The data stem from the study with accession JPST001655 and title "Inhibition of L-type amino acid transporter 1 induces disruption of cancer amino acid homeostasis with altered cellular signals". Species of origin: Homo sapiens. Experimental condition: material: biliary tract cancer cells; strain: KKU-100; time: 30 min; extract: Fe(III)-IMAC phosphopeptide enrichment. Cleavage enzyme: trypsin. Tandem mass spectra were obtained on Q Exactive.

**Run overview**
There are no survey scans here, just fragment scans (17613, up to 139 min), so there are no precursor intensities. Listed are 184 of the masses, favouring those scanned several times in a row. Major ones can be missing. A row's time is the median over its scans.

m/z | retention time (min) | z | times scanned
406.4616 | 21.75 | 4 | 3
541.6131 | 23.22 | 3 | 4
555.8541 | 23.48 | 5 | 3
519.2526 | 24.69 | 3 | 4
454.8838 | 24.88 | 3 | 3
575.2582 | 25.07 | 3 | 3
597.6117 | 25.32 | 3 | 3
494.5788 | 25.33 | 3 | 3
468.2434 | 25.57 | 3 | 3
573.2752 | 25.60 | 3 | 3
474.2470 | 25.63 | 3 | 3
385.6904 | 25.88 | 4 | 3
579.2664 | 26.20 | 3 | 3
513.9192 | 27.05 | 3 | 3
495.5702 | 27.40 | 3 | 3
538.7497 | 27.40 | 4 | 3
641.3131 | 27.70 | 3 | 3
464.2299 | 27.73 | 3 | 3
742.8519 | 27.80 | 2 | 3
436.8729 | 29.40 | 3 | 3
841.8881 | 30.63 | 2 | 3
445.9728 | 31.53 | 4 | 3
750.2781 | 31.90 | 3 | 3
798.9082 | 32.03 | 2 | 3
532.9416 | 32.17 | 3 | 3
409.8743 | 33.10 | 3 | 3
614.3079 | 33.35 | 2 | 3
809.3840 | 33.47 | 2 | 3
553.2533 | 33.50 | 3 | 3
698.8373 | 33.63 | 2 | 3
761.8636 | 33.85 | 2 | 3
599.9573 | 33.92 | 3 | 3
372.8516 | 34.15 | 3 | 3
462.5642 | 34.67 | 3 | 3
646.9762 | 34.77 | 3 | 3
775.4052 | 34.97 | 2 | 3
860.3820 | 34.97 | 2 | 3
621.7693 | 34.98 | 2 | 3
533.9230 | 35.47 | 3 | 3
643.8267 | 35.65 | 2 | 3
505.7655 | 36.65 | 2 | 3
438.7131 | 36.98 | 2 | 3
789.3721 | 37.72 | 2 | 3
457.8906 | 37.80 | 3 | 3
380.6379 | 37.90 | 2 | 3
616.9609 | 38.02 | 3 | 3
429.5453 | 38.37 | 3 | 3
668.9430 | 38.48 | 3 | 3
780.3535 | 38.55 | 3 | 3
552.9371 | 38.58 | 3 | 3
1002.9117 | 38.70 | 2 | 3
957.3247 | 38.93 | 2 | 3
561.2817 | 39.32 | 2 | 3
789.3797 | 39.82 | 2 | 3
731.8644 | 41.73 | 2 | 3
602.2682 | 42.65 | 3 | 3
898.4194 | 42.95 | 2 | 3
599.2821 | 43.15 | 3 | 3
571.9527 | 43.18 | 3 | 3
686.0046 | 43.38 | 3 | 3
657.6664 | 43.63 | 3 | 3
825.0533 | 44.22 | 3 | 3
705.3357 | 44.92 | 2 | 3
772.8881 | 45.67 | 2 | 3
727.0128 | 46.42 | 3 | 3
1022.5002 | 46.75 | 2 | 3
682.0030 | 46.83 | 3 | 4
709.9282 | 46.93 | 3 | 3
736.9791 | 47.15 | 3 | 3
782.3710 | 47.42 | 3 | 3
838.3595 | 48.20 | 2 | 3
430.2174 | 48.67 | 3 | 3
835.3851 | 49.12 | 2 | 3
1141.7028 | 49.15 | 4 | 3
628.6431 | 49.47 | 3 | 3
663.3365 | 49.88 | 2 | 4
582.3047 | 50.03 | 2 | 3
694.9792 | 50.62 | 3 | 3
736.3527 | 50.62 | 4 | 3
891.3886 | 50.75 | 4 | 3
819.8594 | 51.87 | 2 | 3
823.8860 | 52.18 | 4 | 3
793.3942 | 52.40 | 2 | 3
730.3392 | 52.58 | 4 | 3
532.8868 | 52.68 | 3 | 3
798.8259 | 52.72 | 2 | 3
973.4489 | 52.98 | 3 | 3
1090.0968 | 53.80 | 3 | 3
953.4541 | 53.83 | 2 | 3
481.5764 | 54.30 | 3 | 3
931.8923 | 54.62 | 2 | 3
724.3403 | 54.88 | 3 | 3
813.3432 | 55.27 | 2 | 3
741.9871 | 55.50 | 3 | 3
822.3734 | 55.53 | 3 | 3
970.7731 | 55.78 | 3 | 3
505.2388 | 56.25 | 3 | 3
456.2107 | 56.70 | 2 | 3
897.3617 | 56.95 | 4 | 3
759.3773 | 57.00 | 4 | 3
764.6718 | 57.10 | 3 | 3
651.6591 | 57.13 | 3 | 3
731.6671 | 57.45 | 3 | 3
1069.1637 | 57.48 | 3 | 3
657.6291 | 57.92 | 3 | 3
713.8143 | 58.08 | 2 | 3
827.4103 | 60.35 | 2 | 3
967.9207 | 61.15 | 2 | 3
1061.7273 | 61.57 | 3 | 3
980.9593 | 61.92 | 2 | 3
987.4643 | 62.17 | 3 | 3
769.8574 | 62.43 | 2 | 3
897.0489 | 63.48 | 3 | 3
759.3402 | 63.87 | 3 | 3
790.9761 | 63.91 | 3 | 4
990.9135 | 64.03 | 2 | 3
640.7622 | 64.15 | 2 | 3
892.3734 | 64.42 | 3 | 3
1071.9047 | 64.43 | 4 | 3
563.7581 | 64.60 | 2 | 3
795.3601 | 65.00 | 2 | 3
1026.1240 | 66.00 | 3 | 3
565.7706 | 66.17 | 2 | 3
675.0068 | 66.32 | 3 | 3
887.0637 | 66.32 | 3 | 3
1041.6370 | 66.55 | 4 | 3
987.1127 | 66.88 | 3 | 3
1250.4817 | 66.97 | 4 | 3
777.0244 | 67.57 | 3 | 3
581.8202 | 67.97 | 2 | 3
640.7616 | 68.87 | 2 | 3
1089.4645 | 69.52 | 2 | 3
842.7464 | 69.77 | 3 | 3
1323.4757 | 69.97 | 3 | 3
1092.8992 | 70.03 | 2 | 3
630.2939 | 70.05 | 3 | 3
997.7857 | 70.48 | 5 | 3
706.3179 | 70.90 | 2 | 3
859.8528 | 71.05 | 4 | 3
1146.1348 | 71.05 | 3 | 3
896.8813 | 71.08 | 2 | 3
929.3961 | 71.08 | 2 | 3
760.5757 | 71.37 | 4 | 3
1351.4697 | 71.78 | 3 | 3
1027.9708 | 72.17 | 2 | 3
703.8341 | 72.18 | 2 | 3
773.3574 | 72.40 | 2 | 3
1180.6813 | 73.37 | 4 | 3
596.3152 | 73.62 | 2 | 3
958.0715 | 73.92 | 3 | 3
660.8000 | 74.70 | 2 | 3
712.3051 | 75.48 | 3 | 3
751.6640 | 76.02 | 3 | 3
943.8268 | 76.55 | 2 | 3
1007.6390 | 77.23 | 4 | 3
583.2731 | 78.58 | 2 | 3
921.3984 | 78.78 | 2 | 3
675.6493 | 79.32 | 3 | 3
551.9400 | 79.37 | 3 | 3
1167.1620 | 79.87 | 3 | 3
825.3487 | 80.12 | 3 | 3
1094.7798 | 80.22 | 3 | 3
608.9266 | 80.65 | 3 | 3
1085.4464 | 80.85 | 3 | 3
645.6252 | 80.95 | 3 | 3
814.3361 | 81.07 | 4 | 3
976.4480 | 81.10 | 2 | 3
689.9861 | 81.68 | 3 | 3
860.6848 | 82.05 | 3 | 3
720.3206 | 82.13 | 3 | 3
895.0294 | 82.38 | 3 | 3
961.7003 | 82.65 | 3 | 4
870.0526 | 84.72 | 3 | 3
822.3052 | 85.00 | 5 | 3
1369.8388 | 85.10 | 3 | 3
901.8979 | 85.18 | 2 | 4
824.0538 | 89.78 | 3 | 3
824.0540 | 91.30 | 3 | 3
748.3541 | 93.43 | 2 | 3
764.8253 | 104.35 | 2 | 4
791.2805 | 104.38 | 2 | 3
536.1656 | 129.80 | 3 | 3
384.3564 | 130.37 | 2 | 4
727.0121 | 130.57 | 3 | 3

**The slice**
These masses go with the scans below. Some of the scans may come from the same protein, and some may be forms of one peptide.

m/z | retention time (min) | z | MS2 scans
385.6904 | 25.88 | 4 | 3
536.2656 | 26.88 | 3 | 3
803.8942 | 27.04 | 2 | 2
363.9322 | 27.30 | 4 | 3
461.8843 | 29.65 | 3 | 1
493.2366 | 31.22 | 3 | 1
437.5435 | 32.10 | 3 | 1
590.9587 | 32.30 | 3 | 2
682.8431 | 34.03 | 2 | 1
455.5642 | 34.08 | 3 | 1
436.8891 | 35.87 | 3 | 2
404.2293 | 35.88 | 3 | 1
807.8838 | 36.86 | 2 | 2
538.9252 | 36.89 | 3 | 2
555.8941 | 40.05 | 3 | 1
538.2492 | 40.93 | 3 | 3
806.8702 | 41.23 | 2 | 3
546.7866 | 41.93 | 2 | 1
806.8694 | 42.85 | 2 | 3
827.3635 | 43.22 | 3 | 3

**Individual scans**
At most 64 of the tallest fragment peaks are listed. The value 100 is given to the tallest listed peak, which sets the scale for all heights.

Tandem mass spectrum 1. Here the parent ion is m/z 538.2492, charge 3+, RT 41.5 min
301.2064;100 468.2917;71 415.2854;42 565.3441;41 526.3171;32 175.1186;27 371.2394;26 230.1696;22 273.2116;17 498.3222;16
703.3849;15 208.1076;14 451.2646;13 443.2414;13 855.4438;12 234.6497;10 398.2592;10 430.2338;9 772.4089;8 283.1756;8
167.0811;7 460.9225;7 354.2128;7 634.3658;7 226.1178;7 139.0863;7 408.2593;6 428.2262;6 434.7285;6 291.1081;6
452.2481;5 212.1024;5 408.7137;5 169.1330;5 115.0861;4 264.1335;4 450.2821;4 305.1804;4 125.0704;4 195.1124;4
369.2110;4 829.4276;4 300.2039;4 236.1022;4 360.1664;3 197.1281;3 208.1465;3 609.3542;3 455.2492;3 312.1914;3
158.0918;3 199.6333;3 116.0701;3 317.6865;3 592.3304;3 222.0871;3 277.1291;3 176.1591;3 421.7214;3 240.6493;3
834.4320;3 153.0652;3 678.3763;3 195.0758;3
Fragment assignments: y1 +R 175.1186, y3 +PV 371.2394, y4 +P 468.2917, y4(2+) 234.6497, y5 +P 565.3441, y5(2+) 283.1756, b1 +(tmt)-A 301.2064, b2 +P 398.2592, b3 +Q 526.3171, y1-17 158.0918, y3-17 354.2128, y4-18 450.2821, y4-17 451.2646, y6-98 634.3658, y6-98(2+) 317.6865, b4-98 609.3542, a1 273.2116, a3 498.3222, internal PV-28 169.1330, internal PP 195.1124, internal PV 197.1281, internal PQ 226.1178, tag ion 230.1696
Proposed peptides: {"(tmt)-APQT(ph)SSS(ph)PPPVR": "leaning", "(tmt)-APQTS(ph)SS(ph)PPPVR": "doubtful", "(tmt)-APQTSS(ph)S(ph)PPPVR": "doubtful"}
The site of the modification is ambiguous.

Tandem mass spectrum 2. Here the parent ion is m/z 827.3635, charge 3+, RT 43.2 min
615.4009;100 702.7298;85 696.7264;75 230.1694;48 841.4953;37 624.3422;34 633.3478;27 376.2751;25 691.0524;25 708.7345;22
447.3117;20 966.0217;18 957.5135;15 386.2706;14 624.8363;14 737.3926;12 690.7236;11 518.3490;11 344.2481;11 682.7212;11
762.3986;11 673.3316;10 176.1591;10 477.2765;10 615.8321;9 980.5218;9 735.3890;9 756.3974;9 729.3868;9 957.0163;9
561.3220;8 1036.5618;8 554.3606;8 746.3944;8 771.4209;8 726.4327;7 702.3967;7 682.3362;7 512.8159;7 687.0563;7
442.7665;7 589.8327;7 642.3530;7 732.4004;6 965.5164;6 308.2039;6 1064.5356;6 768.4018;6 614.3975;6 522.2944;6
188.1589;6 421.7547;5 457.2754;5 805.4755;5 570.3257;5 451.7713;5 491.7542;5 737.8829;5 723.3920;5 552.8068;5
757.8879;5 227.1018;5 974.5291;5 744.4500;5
Fragment assignments: y1 +K(tmt) 376.2751, y2 +A 447.3117, y3 +A 518.3490, y4 +P 615.4009, y4(2+) 308.2039, y5 +E 744.4500, y6 +P 841.4953, b1 +(tmt)-R 386.2706, b6(2+) 491.7542, y5-18 726.4327, b3-98 554.3606, b6-98(2+) 442.7665, a3 624.3422, tag ion 230.1694
Proposed peptides: {"(tmt)-RVS(ph)SSRS(ph)VS(ph)GS(ph)PEPAAK(tmt)": "tentative", "(tmt)-RVSS(ph)SRS(ph)VS(ph)GS(ph)PEPAAK(tmt)": "doubtful", "(tmt)-RVSSS(ph)RS(ph)VS(ph)GS(ph)PEPAAK(tmt)": "doubtful"}
The site of the modification is ambiguous.

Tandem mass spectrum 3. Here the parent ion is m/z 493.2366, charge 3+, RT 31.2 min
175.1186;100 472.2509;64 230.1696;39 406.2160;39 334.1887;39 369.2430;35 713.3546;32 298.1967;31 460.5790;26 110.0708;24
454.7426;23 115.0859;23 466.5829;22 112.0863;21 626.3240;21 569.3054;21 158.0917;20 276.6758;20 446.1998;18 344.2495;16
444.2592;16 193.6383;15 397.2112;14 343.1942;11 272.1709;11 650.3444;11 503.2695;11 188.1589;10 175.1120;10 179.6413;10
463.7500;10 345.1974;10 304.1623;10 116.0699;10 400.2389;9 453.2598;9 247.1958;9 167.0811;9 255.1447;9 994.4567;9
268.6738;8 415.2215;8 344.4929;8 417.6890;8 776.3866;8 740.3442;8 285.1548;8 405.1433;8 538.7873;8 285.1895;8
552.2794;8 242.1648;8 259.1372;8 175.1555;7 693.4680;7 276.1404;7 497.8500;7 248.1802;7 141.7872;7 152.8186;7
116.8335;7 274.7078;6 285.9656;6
Fragment assignments: y1 +R 175.1186, y2 +E 304.1623, y4 +PA 472.2509, y5 +P 569.3054, y5(2+) 285.1548, y6 +G 626.3240, y7 +S 713.3546, b1(2+) +(tmt)-R 193.6383, b2(2+) +P 242.1648, y1-17 158.0917, y5-17 552.2794, y10-98 994.4567, b3-98(2+) 276.6758, b4-98(2+) 334.1887, b5-18(2+) 417.6890, b6-98(2+) 406.2160, b6-18(2+) 446.1998, b7-98(2+) 454.7426, b8-98(2+) 503.2695, b9-98(2+) 538.7873, p-98(3+) 460.5790, R-17 immonium 112.0863, tag ion 230.1696
Proposed peptides: {"(tmt)-RPS(ph)DSGPPAER": "confident"}

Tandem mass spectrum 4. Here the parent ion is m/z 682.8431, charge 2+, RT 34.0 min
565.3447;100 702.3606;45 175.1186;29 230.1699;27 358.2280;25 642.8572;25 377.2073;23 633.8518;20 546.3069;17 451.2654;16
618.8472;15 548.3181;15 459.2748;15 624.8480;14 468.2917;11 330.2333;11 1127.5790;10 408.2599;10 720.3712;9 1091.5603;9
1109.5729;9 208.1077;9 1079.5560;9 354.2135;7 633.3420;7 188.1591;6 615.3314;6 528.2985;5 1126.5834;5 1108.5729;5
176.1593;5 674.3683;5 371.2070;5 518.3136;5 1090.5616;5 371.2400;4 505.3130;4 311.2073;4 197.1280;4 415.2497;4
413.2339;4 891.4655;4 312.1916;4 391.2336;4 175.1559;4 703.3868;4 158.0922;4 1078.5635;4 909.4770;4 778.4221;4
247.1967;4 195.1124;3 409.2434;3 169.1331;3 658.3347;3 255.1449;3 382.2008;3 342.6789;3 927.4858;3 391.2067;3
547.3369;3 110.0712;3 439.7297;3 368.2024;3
Fragment assignments: y1 +R 175.1186, y3 +PV 371.2400, y4 +P 468.2917, y5 +P 565.3447, b1 +(tmt)-Q 358.2280, b2 +T 459.2748, b3 +S 546.3069, b4 +S 633.3420, y1-17 158.0922, y3-17 354.2135, y4-17 451.2654, y5-17 548.3181, y9-98 909.4770, b3-18 528.2985, b4-18 615.3314, b5-98 702.3606, a1 330.2333, a3 518.3136, p-98(2+) 633.8518, internal PV-28 169.1331, internal PP 195.1124, internal PV 197.1280, internal PPPV 391.2336, tag ion 230.1699
Proposed peptides: {"(tmt)-QTSSS(ph)PPPVR": "fairly confident"}

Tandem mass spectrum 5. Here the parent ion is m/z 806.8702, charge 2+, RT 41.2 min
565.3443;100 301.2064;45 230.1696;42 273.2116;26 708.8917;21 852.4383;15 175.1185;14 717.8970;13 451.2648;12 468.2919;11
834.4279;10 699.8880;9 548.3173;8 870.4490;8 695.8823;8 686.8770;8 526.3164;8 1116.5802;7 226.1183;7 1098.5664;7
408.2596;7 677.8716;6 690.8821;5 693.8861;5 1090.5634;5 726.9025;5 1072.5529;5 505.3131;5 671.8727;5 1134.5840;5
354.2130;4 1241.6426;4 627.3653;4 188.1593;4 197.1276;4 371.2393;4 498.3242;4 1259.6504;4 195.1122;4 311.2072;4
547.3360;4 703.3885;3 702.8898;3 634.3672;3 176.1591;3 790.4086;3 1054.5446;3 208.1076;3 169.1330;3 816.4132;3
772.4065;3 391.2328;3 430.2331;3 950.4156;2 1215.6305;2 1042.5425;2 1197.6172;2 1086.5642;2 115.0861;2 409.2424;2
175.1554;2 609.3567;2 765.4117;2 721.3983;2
Relative to scan 4, this peptide measures about 248.05 Da heavier. The peaks in common include scan 4's y1, y3, y4 and y5.
Fragment assignments: y1 +R 175.1185, y3 +PV 371.2393, y4 +P 468.2919, y5 +P 565.3443, b1 +(tmt)-A 301.2064, b3 +PQ 526.3164, b4 +T 627.3653, y3-17 354.2130, y4-17 451.2648, y5-17 548.3173, y6-98 634.3672, y7-98 721.3983, b4-18 609.3567, b7-98 950.4156, a1 273.2116, a3 498.3242, internal PV-28 169.1330, internal PP 195.1122, internal PV 197.1276, internal PQ 226.1183, internal PPPV 391.2328, tag ion 230.1696
Proposed peptides: {"(tmt)-APQTS(ph)SS(ph)PPPVR": "fairly confident", "(tmt)-APQTS(ph)S(ph)SPPPVR": "doubtful"}
The site of the modification is ambiguous.

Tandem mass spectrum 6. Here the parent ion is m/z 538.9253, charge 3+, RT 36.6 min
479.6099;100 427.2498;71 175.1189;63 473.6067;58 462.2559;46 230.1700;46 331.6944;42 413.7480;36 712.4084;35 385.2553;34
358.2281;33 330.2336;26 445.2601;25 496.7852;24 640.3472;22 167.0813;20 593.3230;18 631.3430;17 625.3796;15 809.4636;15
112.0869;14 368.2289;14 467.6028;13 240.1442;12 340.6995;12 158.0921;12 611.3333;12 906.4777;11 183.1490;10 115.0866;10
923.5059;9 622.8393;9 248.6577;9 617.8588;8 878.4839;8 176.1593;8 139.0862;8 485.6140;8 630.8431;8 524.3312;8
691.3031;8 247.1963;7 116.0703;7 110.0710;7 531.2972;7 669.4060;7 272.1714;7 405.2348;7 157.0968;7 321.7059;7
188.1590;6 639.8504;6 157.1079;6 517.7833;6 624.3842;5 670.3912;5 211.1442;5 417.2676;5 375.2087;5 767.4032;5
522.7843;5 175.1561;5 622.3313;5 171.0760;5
Fragment assignments: y1 +R 175.1189, y3 +PI 385.2553, y5(2+) +TR 321.7059, y7(2+) +PS 413.7480, b1 +(tmt)-Q 358.2281, y1-18 157.1079, y1-17 158.0921, y3-17 368.2289, y4-17 524.3312, y5-17 625.3796, y6-17 712.4084, y7-17 809.4636, y7-17(2+) 405.2348, y9-98(2+) 496.7852, b2-98 427.2498, b4-98 691.3031, a1 330.2336, R-17 immonium 112.0869, tag ion 230.1700
Proposed peptides: {"(tmt)-QS(ph)PS(ph)PSTRPIR": "confident"}

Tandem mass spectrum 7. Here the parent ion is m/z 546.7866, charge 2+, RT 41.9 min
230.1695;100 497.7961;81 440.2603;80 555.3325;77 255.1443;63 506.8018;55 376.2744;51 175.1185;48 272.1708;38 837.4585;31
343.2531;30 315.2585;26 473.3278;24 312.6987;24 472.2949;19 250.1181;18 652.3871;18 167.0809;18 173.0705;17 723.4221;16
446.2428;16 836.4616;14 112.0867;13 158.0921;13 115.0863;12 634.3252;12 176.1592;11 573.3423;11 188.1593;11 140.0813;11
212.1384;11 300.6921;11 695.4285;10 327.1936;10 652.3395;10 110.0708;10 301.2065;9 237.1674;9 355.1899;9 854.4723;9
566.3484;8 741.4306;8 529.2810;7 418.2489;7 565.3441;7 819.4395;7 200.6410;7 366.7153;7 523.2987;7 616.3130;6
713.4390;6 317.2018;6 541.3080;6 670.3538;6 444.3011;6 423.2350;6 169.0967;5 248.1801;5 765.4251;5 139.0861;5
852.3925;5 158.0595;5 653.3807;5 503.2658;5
Fragment assignments: y1 +R 175.1185, y2 +P 272.1708, y4 +PA 440.2603, b1 +(tmt)-I 343.2531, b2 +E 472.2949, y1-17 158.0921, y2-17 255.1443, y4-17 423.2350, y5-98 523.2987, y6-98 652.3395, b3-98 555.3325, b4-98 652.3871, b5-98 723.4221, a1 315.2585, a2 444.3011, p-98(2+) 497.7961, internal PA 169.0967, R-17 immonium 112.0867, tag ion 230.1695
Proposed peptides: {"(tmt)-IET(ph)PAPR": "fairly confident", "(tmt)-LET(ph)PAPR": "doubtful"}
The I/L forms fit the peaks equally well.

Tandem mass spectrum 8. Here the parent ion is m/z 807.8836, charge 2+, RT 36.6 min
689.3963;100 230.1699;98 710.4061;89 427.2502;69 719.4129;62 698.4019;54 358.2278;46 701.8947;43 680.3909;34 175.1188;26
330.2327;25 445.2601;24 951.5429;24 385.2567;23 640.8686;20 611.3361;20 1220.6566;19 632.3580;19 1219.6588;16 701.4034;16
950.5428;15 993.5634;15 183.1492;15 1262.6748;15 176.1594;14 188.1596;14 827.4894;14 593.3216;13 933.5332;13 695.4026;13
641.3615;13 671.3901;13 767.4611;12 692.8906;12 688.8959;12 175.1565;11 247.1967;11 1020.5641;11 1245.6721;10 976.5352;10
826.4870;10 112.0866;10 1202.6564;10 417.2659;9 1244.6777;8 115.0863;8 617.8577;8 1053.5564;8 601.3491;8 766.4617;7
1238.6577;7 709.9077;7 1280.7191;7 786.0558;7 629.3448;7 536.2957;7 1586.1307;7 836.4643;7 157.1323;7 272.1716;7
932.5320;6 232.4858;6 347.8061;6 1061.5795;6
Same neutral mass as scan 6, at another charge and at about the same time. A modification may sit on another residue here, which would move the fragments between the two sites. Shared peaks include scan 6's b1, y1 and y3.
Fragment assignments: y1 +R 175.1188, y3 +PI 385.2567, b1 +(tmt)-Q 358.2278, b2 +S 445.2601, b4 +PS 629.3448, b2-18 427.2502, b4-18 611.3361, a1 330.2327, a2 417.2659, a4 601.3491, R-17 immonium 112.0866, tag ion 230.1699
Proposed peptides: {"(tmt)-QSPSPS(ph)T(ph)RPIR": "leaning", "(tmt)-QSPS(ph)PS(ph)TRPIR": "doubtful", "(tmt)-QSPS(ph)PST(ph)RPIR": "doubtful"}
The site of the modification is ambiguous.

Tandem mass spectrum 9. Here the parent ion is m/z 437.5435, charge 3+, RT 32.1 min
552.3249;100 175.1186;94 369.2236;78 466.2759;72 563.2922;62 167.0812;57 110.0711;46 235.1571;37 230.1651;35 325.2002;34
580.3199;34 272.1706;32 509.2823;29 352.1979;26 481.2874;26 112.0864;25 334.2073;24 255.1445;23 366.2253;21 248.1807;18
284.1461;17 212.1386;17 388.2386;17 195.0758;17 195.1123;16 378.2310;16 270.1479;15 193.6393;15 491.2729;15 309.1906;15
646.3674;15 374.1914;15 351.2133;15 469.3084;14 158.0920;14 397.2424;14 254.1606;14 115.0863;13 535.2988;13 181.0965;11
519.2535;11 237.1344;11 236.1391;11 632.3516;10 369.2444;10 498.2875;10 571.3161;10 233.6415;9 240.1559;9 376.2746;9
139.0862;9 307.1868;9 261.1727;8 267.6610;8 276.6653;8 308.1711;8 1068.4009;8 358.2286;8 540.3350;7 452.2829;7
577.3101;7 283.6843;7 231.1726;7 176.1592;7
Fragment assignments: y1 +R 175.1186, y2 +P 272.1706, y3 +P 369.2236, y4 +P 466.2759, y4(2+) 233.6415, b1(2+) +(tmt)-R 193.6393, b2(2+) +T(ph) 284.1461, y1-17 158.0920, y2-18 254.1606, y2-17 255.1445, y3-18 351.2133, y3-17 352.1979, y6-98 646.3674, b2-98 469.3084, b2-98(2+) 235.1571, b3-98(2+) 283.6843, b4-98(2+) 374.1914, R-17 immonium 112.0864
Proposed peptides: {"(tmt)-RT(ph)PT(ph)PPPR": "confident"}

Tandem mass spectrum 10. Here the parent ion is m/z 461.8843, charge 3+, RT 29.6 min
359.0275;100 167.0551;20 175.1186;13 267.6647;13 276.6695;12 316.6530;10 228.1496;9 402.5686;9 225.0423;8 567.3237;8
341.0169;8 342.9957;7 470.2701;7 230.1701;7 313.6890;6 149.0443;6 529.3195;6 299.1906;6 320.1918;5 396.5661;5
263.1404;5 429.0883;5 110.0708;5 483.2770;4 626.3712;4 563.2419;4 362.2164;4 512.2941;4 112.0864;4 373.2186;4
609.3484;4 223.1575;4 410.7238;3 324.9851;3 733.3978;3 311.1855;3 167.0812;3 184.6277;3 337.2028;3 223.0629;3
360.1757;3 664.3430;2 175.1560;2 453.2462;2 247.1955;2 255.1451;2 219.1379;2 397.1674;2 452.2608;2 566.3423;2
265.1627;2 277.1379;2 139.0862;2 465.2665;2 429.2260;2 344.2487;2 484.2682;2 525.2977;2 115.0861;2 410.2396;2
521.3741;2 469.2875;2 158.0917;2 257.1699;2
Fragment assignments: y1 +R 175.1186, y4 +PTR 529.3195, y4(2+) 265.1627, y5 +P 626.3712, y5(2+) 313.6890, y6(2+) +P 362.2164, b1 +(tmt)-S(ph) 397.1674, y1-17 158.0917, y4-17 512.2941, y5-17 609.3484, b3-98 563.2419, p-98(3+) 429.2260, R-17 immonium 112.0864, tag ion 230.1701
Proposed peptides: {"(tmt)-S(ph)PS(ph)PPPTRR": "leaning"}

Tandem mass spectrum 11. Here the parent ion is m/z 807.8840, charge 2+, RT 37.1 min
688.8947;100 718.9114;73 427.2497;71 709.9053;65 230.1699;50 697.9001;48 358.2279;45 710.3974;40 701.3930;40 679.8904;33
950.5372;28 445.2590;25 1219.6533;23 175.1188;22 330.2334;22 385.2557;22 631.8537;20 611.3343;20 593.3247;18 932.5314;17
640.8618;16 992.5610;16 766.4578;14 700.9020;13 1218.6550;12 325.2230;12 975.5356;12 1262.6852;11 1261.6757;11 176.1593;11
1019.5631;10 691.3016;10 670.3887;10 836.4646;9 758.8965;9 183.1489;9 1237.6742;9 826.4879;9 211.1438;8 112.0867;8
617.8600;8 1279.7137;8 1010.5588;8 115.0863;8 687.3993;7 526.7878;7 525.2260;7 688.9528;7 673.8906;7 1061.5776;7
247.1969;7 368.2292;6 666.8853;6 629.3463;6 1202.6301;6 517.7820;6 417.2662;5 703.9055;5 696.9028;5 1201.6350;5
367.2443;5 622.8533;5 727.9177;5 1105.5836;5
Fragment assignments: y1 +R 175.1188, y3 +PI 385.2557, y7 826.4879, b1 +(tmt)-Q 358.2279, b2 +S(ph) 525.2260, y3-18 367.2443, y3-17 368.2292, y9-98 992.5610, b2-98 427.2497, b4-98 691.3016, a1 330.2334, p-98(2+) 758.8965, R-17 immonium 112.0867, tag ion 230.1699
Proposed peptides: {"(tmt)-QS(ph)PS(ph)PSTRPIR": "tentative", "(tmt)-QS(ph)PSPS(ph)TRPIR": "doubtful", "(tmt)-QS(ph)PSPST(ph)RPIR": "doubtful"}
The site of the modification is ambiguous.

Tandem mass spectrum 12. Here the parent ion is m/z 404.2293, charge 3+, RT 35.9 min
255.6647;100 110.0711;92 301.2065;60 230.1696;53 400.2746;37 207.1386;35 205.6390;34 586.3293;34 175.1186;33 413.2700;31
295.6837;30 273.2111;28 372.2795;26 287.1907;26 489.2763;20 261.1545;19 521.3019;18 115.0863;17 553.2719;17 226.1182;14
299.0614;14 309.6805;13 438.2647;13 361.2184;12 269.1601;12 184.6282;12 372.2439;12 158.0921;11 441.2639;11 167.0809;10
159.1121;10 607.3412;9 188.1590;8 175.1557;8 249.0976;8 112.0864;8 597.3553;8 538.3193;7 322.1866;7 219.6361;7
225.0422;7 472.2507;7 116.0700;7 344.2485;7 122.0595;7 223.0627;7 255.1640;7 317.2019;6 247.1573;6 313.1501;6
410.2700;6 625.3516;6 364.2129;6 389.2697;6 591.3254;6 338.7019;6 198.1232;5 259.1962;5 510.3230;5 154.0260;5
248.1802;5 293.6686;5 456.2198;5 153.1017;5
Fragment assignments: y1 +R 175.1186, y3 +SV 361.2184, y4 +Q 489.2763, y5 +P 586.3293, y5(2+) 293.6686, b1 +(tmt)-A 301.2065, b2 +A 372.2439, b3 +S(-h2o) 441.2639, b4 +P 538.3193, b5 +S 625.3516, y1-17 158.0921, y4-17 472.2507, b5-18 607.3412, a1 273.2111, a2 344.2485, a3 413.2700, a4 510.3230, a5 597.3553, internal SPQ 313.1501, R-17 immonium 112.0864, tag ion 230.1696
Proposed peptides: {"(tmt)-AAS(-h2o)PSPQSVR": "leaning", "(tmt)-AASPS(-h2o)PQSVR": "doubtful"}
The site of the modification is ambiguous.

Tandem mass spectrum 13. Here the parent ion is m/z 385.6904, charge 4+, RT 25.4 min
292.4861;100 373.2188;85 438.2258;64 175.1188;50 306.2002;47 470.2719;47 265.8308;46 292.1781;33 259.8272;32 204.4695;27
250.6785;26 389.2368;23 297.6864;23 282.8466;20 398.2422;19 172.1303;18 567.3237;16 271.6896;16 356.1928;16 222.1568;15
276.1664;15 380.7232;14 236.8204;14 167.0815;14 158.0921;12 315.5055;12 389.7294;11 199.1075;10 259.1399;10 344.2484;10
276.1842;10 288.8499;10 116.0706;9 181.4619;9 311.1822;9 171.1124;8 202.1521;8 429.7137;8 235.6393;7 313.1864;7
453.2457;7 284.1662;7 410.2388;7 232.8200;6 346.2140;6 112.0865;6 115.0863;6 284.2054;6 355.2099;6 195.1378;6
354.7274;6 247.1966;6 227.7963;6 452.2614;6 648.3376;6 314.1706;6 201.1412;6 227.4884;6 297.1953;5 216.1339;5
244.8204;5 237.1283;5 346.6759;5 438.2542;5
Fragment assignments: y1 +R 175.1188, y2 +T 276.1664, y3 +P 373.2188, y4 +P 470.2719, y4(2+) 235.6393, y5 +P 567.3237, y5(2+) 284.1662, b2(2+) +(tmt)-RR 271.6896, b2(3+) 181.4619, b3(3+) +S(ph) 237.1283, y1-17 158.0921, y2-17 259.1399, y3-18 355.2099, y3-17 356.1928, y4-18 452.2614, y4-17 453.2457, b3-98(2+) 306.2002, b3-17(2+) 346.6759, b4-98(2+) 354.7274, b5-98(2+) 438.2258, internal PT-28 171.1124, internal PT 199.1075, R-17 immonium 112.0865
Proposed peptides: {"(tmt)-RRS(ph)PS(ph)PPPTR": "confident"}

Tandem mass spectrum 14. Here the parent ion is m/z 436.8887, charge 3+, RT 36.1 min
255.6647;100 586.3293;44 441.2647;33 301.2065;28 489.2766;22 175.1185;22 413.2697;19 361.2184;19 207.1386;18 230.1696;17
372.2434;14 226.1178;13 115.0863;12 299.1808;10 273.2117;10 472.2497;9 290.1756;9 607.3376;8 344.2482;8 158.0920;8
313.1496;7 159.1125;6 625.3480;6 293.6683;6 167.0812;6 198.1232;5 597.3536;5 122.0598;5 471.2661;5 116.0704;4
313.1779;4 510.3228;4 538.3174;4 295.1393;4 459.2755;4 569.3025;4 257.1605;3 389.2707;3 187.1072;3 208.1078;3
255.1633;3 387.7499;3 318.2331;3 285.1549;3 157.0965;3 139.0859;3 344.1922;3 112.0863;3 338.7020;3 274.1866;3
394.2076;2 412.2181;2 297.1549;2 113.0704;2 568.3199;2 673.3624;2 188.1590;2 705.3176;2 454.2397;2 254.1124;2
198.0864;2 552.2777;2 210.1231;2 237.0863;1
Fragment assignments: y1 +R 175.1185, y2 +V 274.1866, y3 +S 361.2184, y4 +Q 489.2766, y5 +P 586.3293, y5(2+) 293.6683, y6 +S 673.3624, b1 +(tmt)-A 301.2065, b2 +A 372.2434, y1-17 158.0920, y2-17 257.1605, y3-17 344.1922, y4-18 471.2661, y4-17 472.2497, y5-18 568.3199, y5-17 569.3025, y5-17(2+) 285.1549, b3-98 441.2647, b4-98 538.3174, b5-98 625.3480, b5-18 705.3176, a1 273.2117, a2 344.2482, internal SV-28 159.1125, internal SV 187.1072, internal PQ-28 198.1232, internal PQ 226.1178, internal SPQ-18 295.1393, internal SPQ 313.1496, internal PQSV 412.2181, R-17 immonium 112.0863, tag ion 230.1696
Proposed peptides: {"(tmt)-AAS(ph)PSPQSVR": "fairly confident", "(tmt)-AASPS(ph)PQSVR": "doubtful"}
The site of the modification is ambiguous.

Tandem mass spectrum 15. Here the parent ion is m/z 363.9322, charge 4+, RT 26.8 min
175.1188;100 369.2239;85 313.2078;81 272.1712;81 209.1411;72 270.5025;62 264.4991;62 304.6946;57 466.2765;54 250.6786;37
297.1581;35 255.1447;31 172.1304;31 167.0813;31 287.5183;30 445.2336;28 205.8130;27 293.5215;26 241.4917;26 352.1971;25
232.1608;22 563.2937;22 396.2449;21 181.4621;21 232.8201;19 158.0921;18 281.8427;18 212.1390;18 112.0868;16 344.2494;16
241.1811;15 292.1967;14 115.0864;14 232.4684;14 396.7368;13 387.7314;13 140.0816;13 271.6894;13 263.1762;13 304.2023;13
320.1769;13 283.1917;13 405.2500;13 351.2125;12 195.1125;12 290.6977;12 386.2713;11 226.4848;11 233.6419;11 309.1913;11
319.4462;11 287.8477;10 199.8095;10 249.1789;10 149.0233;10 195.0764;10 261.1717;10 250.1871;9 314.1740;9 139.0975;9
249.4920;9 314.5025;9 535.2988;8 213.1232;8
Fragment assignments: y1 +R 175.1188, y2 +P 272.1712, y3 +P 369.2239, y4 +P 466.2765, y4(2+) 233.6419, b1 +(tmt)-R 386.2713, b2(2+) +R 271.6894, b2(3+) 181.4621, y1-17 158.0921, y2-17 255.1447, y3-18 351.2125, y3-17 352.1971, y5-98 535.2988, b2-17(2+) 263.1762, b3-98(2+) 313.2078, b5-98(2+) 445.2336, R-17 immonium 112.0868
Proposed peptides: {"(tmt)-RRT(ph)PS(ph)PPPR": "confident"}

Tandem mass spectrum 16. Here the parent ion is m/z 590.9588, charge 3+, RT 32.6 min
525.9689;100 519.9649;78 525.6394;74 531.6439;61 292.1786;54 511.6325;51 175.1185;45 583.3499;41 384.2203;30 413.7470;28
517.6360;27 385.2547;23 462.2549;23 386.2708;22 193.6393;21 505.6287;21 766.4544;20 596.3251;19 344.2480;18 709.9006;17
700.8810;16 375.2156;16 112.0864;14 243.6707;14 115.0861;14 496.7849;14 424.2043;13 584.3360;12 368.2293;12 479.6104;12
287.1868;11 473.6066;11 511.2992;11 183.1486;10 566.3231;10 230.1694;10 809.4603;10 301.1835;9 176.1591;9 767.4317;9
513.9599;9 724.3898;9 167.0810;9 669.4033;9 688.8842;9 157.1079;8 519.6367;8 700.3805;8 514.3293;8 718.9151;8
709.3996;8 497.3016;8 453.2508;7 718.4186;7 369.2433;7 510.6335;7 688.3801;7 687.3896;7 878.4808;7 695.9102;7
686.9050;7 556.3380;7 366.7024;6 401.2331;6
Relative to scan 6, this peptide measures about 156.10 Da heavier. The peaks in common include that scan's y1, y3 and y7(2+). Shifted by that mass: that scan's b1 to 514.3293 (b2 here).
Fragment assignments: y1 +R 175.1185, y3 +PI 385.2547, y7(2+) 413.7470, b1 +(tmt)-R 386.2708, b1(2+) 193.6393, b2 +Q 514.3293, y1-18 157.1079, y3-17 368.2293, y7-17 809.4603, y9-98(2+) 496.7849, b2-17 497.3016, b3-98 583.3499, b3-98(2+) 292.1786, b5-98(2+) 424.2043, R-17 immonium 112.0864, tag ion 230.1694
Proposed peptides: {"(tmt)-RQS(ph)PS(ph)PSTRPIR": "confident"}

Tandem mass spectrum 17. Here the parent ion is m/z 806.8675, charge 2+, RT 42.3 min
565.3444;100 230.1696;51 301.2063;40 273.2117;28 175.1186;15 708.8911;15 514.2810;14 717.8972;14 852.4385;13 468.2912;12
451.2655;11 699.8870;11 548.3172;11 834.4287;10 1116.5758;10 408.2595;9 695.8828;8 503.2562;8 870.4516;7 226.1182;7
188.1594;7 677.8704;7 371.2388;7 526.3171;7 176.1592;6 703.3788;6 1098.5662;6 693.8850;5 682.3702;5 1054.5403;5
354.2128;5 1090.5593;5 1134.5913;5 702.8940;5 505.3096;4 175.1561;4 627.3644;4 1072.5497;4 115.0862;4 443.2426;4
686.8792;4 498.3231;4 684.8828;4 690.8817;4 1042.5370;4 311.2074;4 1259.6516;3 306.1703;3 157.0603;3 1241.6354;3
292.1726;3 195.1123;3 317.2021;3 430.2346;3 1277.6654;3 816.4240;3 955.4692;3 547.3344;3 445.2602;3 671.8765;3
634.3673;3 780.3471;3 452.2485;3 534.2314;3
The same precursor as scan 5. Shared peaks include that scan's b1, b3, b4, y1, y3, y4 and y5.
Fragment assignments: y1 +R 175.1186, y3 +PV 371.2388, y4 +P 468.2912, y5 +P 565.3444, b1 +(tmt)-A 301.2063, b3 +PQ 526.3171, b4 +T 627.3644, y3-17 354.2128, y4-17 451.2655, y5-17 548.3172, y6-98 634.3673, a1 273.2117, a3 498.3231, internal PP 195.1123, internal PQ 226.1182, tag ion 230.1696
Proposed peptides: {"(tmt)-APQTS(ph)SS(ph)PPPVR": "tentative", "(tmt)-APQTSS(ph)S(ph)PPPVR": "tentative"}
The site of the modification is ambiguous.

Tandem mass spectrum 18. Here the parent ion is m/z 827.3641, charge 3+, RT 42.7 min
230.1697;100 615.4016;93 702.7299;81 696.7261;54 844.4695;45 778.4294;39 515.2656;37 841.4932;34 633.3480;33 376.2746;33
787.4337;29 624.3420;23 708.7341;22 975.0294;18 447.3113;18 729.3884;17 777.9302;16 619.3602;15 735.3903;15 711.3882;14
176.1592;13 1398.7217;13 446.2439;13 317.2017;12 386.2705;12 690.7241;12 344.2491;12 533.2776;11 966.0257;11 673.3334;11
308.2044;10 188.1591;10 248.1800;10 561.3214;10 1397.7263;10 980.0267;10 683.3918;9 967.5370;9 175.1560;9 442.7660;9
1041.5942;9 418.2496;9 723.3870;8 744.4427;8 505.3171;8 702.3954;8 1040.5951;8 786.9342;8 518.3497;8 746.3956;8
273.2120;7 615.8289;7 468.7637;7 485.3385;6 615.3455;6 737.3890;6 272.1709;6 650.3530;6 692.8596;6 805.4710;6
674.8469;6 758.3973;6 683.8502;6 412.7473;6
Fragment assignments: y1 +K(tmt) 376.2746, y2 +A 447.3113, y3 +A 518.3497, y4 +P 615.4016, y4(2+) 308.2044, y5 +E 744.4427, y6 +P 841.4932, b1 +(tmt)-R 386.2705, b2 +V 485.3385, y8-98 967.5370, b6-98(2+) 442.7660, tag ion 230.1697
Proposed peptides: {"(tmt)-RVSS(ph)SRS(ph)VS(ph)GS(ph)PEPAAK(tmt)": "doubtful", "(tmt)-RVS(ph)SSRS(ph)VS(ph)GS(ph)PEPAAK(tmt)": "doubtful", "(tmt)-RVSSS(ph)RS(ph)VS(ph)GS(ph)PEPAAK(tmt)": "doubtful"}
The site of the modification is ambiguous.

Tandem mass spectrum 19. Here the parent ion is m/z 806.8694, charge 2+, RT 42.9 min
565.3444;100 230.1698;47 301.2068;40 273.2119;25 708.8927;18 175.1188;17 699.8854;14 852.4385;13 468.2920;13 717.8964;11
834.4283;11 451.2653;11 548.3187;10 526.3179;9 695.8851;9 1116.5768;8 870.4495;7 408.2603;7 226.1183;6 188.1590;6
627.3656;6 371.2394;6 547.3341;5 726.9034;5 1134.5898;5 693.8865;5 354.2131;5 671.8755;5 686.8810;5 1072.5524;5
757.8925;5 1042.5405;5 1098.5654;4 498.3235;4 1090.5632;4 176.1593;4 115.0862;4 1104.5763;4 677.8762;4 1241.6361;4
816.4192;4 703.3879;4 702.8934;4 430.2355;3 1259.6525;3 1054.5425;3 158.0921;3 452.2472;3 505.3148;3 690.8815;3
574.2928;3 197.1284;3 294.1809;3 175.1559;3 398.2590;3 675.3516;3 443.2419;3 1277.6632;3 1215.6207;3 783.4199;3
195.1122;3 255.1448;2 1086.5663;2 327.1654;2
The same precursor as scan 5, but 2 min later. Shared peaks include scan 5's b1, b3, b4, y1, y3, y4 and y5.
Fragment assignments: y1 +R 175.1188, y3 +PV 371.2394, y4 +P 468.2920, y5 +P 565.3444, b1 +(tmt)-A 301.2068, b2 +P 398.2590, b3 +Q 526.3179, b4 +T 627.3656, y1-17 158.0921, y3-17 354.2131, y4-17 451.2653, y5-17 548.3187, b6-98 783.4199, a1 273.2119, a3 498.3235, internal PP 195.1122, internal PV 197.1284, internal PQ 226.1183, internal PPV 294.1809, internal PQT 327.1654, tag ion 230.1698
Proposed peptides: {"(tmt)-APQTS(ph)SS(ph)PPPVR": "tentative", "(tmt)-APQTSS(ph)S(ph)PPPVR": "doubtful"}
The site of the modification is ambiguous.

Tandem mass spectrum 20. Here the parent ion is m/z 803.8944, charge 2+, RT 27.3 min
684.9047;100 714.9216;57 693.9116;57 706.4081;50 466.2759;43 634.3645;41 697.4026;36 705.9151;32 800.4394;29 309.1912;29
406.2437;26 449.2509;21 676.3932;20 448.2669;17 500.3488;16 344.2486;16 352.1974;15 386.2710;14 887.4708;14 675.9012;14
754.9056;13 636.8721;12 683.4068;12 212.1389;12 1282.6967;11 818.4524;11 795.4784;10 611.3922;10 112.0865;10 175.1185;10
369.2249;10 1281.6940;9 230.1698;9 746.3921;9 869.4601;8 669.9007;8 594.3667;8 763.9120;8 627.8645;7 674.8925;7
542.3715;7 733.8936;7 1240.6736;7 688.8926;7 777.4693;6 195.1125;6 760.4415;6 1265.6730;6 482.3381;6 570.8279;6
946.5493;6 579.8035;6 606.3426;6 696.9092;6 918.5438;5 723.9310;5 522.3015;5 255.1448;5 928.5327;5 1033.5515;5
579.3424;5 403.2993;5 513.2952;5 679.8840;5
Fragment assignments: y1 +R 175.1185, y3 +PP 369.2249, y4 +P 466.2759, y6 +PA 634.3645, b1 +(tmt)-R 386.2710, b2 +R 542.3715, y2-17 255.1448, y3-17 352.1974, y4-18 448.2669, y4-17 449.2509, y8-98 800.4394, b3-98 611.3922, p-98(2+) 754.9056, R-17 immonium 112.0865, tag ion 230.1698
Proposed peptides: {"(tmt)-RRS(ph)PS(ph)PAPPPR": "confident"}

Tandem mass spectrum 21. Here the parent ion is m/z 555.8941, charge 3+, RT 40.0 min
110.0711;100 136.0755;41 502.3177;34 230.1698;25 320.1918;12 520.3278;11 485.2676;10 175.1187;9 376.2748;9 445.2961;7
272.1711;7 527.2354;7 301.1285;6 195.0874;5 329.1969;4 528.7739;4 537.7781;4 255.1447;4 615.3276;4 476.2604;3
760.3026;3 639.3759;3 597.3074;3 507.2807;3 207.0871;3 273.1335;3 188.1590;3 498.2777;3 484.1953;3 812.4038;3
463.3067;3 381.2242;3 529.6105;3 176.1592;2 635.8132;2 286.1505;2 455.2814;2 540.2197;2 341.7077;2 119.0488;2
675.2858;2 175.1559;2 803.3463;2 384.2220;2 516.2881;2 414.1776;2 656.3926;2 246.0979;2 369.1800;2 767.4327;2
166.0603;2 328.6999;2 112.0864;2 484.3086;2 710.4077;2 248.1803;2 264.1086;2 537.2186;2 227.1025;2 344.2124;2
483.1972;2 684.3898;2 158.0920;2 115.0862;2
Fragment assignments: y1 +K(tmt) 376.2748, y4(2+) +HGS(ph) 369.1800, b3 +(ac)-AYH 414.1776, y2-98 445.2961, y3-98 502.3177, y4-98 639.3759, y4-98(2+) 320.1918, y5-98 710.4077, y6-98 767.4327, y6-98(2+) 384.2220, b4-98 483.1972, b5-98 540.2197, b7-98 760.3026, internal HG 195.0874, internal YH-28 273.1335, internal YH 301.1285, H immonium 110.0711, Y immonium 136.0755, tag ion 230.1698
Proposed peptides: {"(ac)-AYHS(ph)GYGAHGS(ph)K(tmt)": "confident"}

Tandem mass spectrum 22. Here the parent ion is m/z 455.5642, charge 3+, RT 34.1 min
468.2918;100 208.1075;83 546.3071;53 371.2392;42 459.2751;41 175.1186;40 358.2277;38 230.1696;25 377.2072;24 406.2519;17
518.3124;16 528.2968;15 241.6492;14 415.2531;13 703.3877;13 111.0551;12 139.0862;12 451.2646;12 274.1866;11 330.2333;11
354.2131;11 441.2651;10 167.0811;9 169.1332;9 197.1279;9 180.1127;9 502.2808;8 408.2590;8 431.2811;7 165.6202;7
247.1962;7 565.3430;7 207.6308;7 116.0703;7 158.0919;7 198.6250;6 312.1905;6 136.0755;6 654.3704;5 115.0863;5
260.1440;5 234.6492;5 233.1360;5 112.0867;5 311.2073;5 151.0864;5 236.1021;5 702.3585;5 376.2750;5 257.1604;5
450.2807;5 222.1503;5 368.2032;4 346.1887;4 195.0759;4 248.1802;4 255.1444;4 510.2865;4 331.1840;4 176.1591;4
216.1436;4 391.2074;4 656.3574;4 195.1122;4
The same neutral mass as scan 4, at another charge and at about the same time. Shared peaks include that scan's b1, b2, b3, y1, y3, y4 and y5.
Fragment assignments: y1 +R 175.1186, y2 +V 274.1866, y3 +P 371.2392, y4 +P 468.2918, y4(2+) 234.6492, y5 +P 565.3430, b1 +(tmt)-Q 358.2277, b2 +T 459.2751, b3 +S 546.3071, y1-17 158.0919, y2-17 257.1604, y3-17 354.2131, y4-18 450.2807, y4-17 451.2646, b2-18 441.2651, b3-18 528.2968, b5-98 702.3585, a1 330.2333, a2 431.2811, a3 518.3124, internal PV-28 169.1332, internal PP 195.1122, internal PV 197.1279, R-17 immonium 112.0867, tag ion 230.1696
Proposed peptides: {"(tmt)-QTSSS(ph)PPPVR": "fairly confident", "(tmt)-QTSS(ph)SPPPVR": "doubtful"}
The site of the modification is ambiguous.

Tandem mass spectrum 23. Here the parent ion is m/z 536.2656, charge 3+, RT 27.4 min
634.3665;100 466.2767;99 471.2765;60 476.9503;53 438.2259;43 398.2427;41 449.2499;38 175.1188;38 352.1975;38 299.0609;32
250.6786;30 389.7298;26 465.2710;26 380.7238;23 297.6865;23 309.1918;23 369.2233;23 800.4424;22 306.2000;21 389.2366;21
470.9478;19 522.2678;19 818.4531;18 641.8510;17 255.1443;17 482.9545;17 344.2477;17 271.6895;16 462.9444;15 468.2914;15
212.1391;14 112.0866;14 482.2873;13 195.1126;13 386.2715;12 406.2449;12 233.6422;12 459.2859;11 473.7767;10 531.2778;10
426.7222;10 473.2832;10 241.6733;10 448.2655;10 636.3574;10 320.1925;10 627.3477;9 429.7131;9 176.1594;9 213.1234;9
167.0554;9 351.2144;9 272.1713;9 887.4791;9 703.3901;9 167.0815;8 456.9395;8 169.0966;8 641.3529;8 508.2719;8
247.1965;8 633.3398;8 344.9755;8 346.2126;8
Same neutral mass as scan 20, in a different charge state and at about the same time. The peaks in common include scan 20's b1, y1, y3, y4 and y6.
Fragment assignments: y1 +R 175.1188, y2 +P 272.1713, y3 +P 369.2233, y4 +P 466.2767, y4(2+) 233.6422, y6 +PA 634.3665, b1 +(tmt)-R 386.2715, b2(2+) +R 271.6895, y2-17 255.1443, y3-18 351.2144, y3-17 352.1975, y4-18 448.2655, y4-17 449.2499, y7-98 703.3901, y8-98 800.4424, b3-98(2+) 306.2000, b5-98(2+) 438.2259, b7-98(2+) 522.2678, internal PA 169.0966, internal PP 195.1126, R-17 immonium 112.0866
Proposed peptides: {"(tmt)-RRS(ph)PS(ph)PAPPPR": "confident"}

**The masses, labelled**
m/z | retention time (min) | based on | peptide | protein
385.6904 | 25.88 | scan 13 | (tmt)-RRS(ph)PS(ph)PPPTR | SRRM1
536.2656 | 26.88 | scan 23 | (tmt)-RRS(ph)PS(ph)PAPPPR | SRRM1
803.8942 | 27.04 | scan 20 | (tmt)-RRS(ph)PS(ph)PAPPPR | SRRM1
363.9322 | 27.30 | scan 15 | (tmt)-RRT(ph)PS(ph)PPPR | SRRM1
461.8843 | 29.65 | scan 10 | (tmt)-S(ph)PS(ph)PPPTRR (uncertain) | SRRM1, if the peptide is right
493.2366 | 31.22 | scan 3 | (tmt)-RPS(ph)DSGPPAER | RTKN
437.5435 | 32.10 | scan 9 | (tmt)-RT(ph)PT(ph)PPPR | SRRM1
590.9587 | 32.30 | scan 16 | (tmt)-RQS(ph)PS(ph)PSTRPIR | SRRM1
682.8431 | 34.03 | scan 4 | (tmt)-QTSSS(ph)PPPVR | SRRM1
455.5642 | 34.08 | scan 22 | (tmt)-QTSSS(ph)PPPVR (site uncertain) | SRRM1
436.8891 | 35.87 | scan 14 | (tmt)-AAS(ph)PSPQSVR (site uncertain) | SRRM1
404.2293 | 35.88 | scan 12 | (tmt)-AAS(-h2o)PSPQSVR (site uncertain) | SRRM1
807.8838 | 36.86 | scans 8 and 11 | (tmt)-QSPSPS(ph)T(ph)RPIR (site uncertain) | SRRM1
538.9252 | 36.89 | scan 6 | (tmt)-QS(ph)PS(ph)PSTRPIR | SRRM1
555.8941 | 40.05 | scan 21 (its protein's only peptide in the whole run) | (ac)-AYHS(ph)GYGAHGS(ph)K(tmt) | YIF1A (rests on one peptide)
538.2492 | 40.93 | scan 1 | (tmt)-APQT(ph)SSS(ph)PPPVR (site uncertain) | SRRM1
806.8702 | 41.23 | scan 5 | (tmt)-APQTS(ph)SS(ph)PPPVR (site uncertain) | SRRM1
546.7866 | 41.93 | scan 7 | (tmt)-IET(ph)PAPR | RTKN (or a close relative)
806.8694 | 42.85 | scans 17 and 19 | (tmt)-APQTS(ph)SS(ph)PPPVR (site uncertain) | SRRM1
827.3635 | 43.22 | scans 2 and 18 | (tmt)-RVS(ph)SSRS(ph)VS(ph)GS(ph)PEPAAK(tmt) (site uncertain) | SRRM1

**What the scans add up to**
- Scans 1, 2, 4, 5, 6, 8, 9, 11, 12, 13, 14, 15, 16, 17, 18, 19, 20, 22 and 23: 10 peptides of Serine/arginine repetitive matrix protein 1 (SRRM1, Q8IYB3). These scans cover residues 547-556, 558-568, 571-587, 690-701, 711-722 and 736-762 of its 904 residues. Scan 10 may belong here too.
- Scans 3 and 7: 2 peptides of Rhotekin (RTKN, Q9BST9). These scans cover residues 104-114 and 431-437 of its 563 residues. 1 of the peptides could also come from a close relative.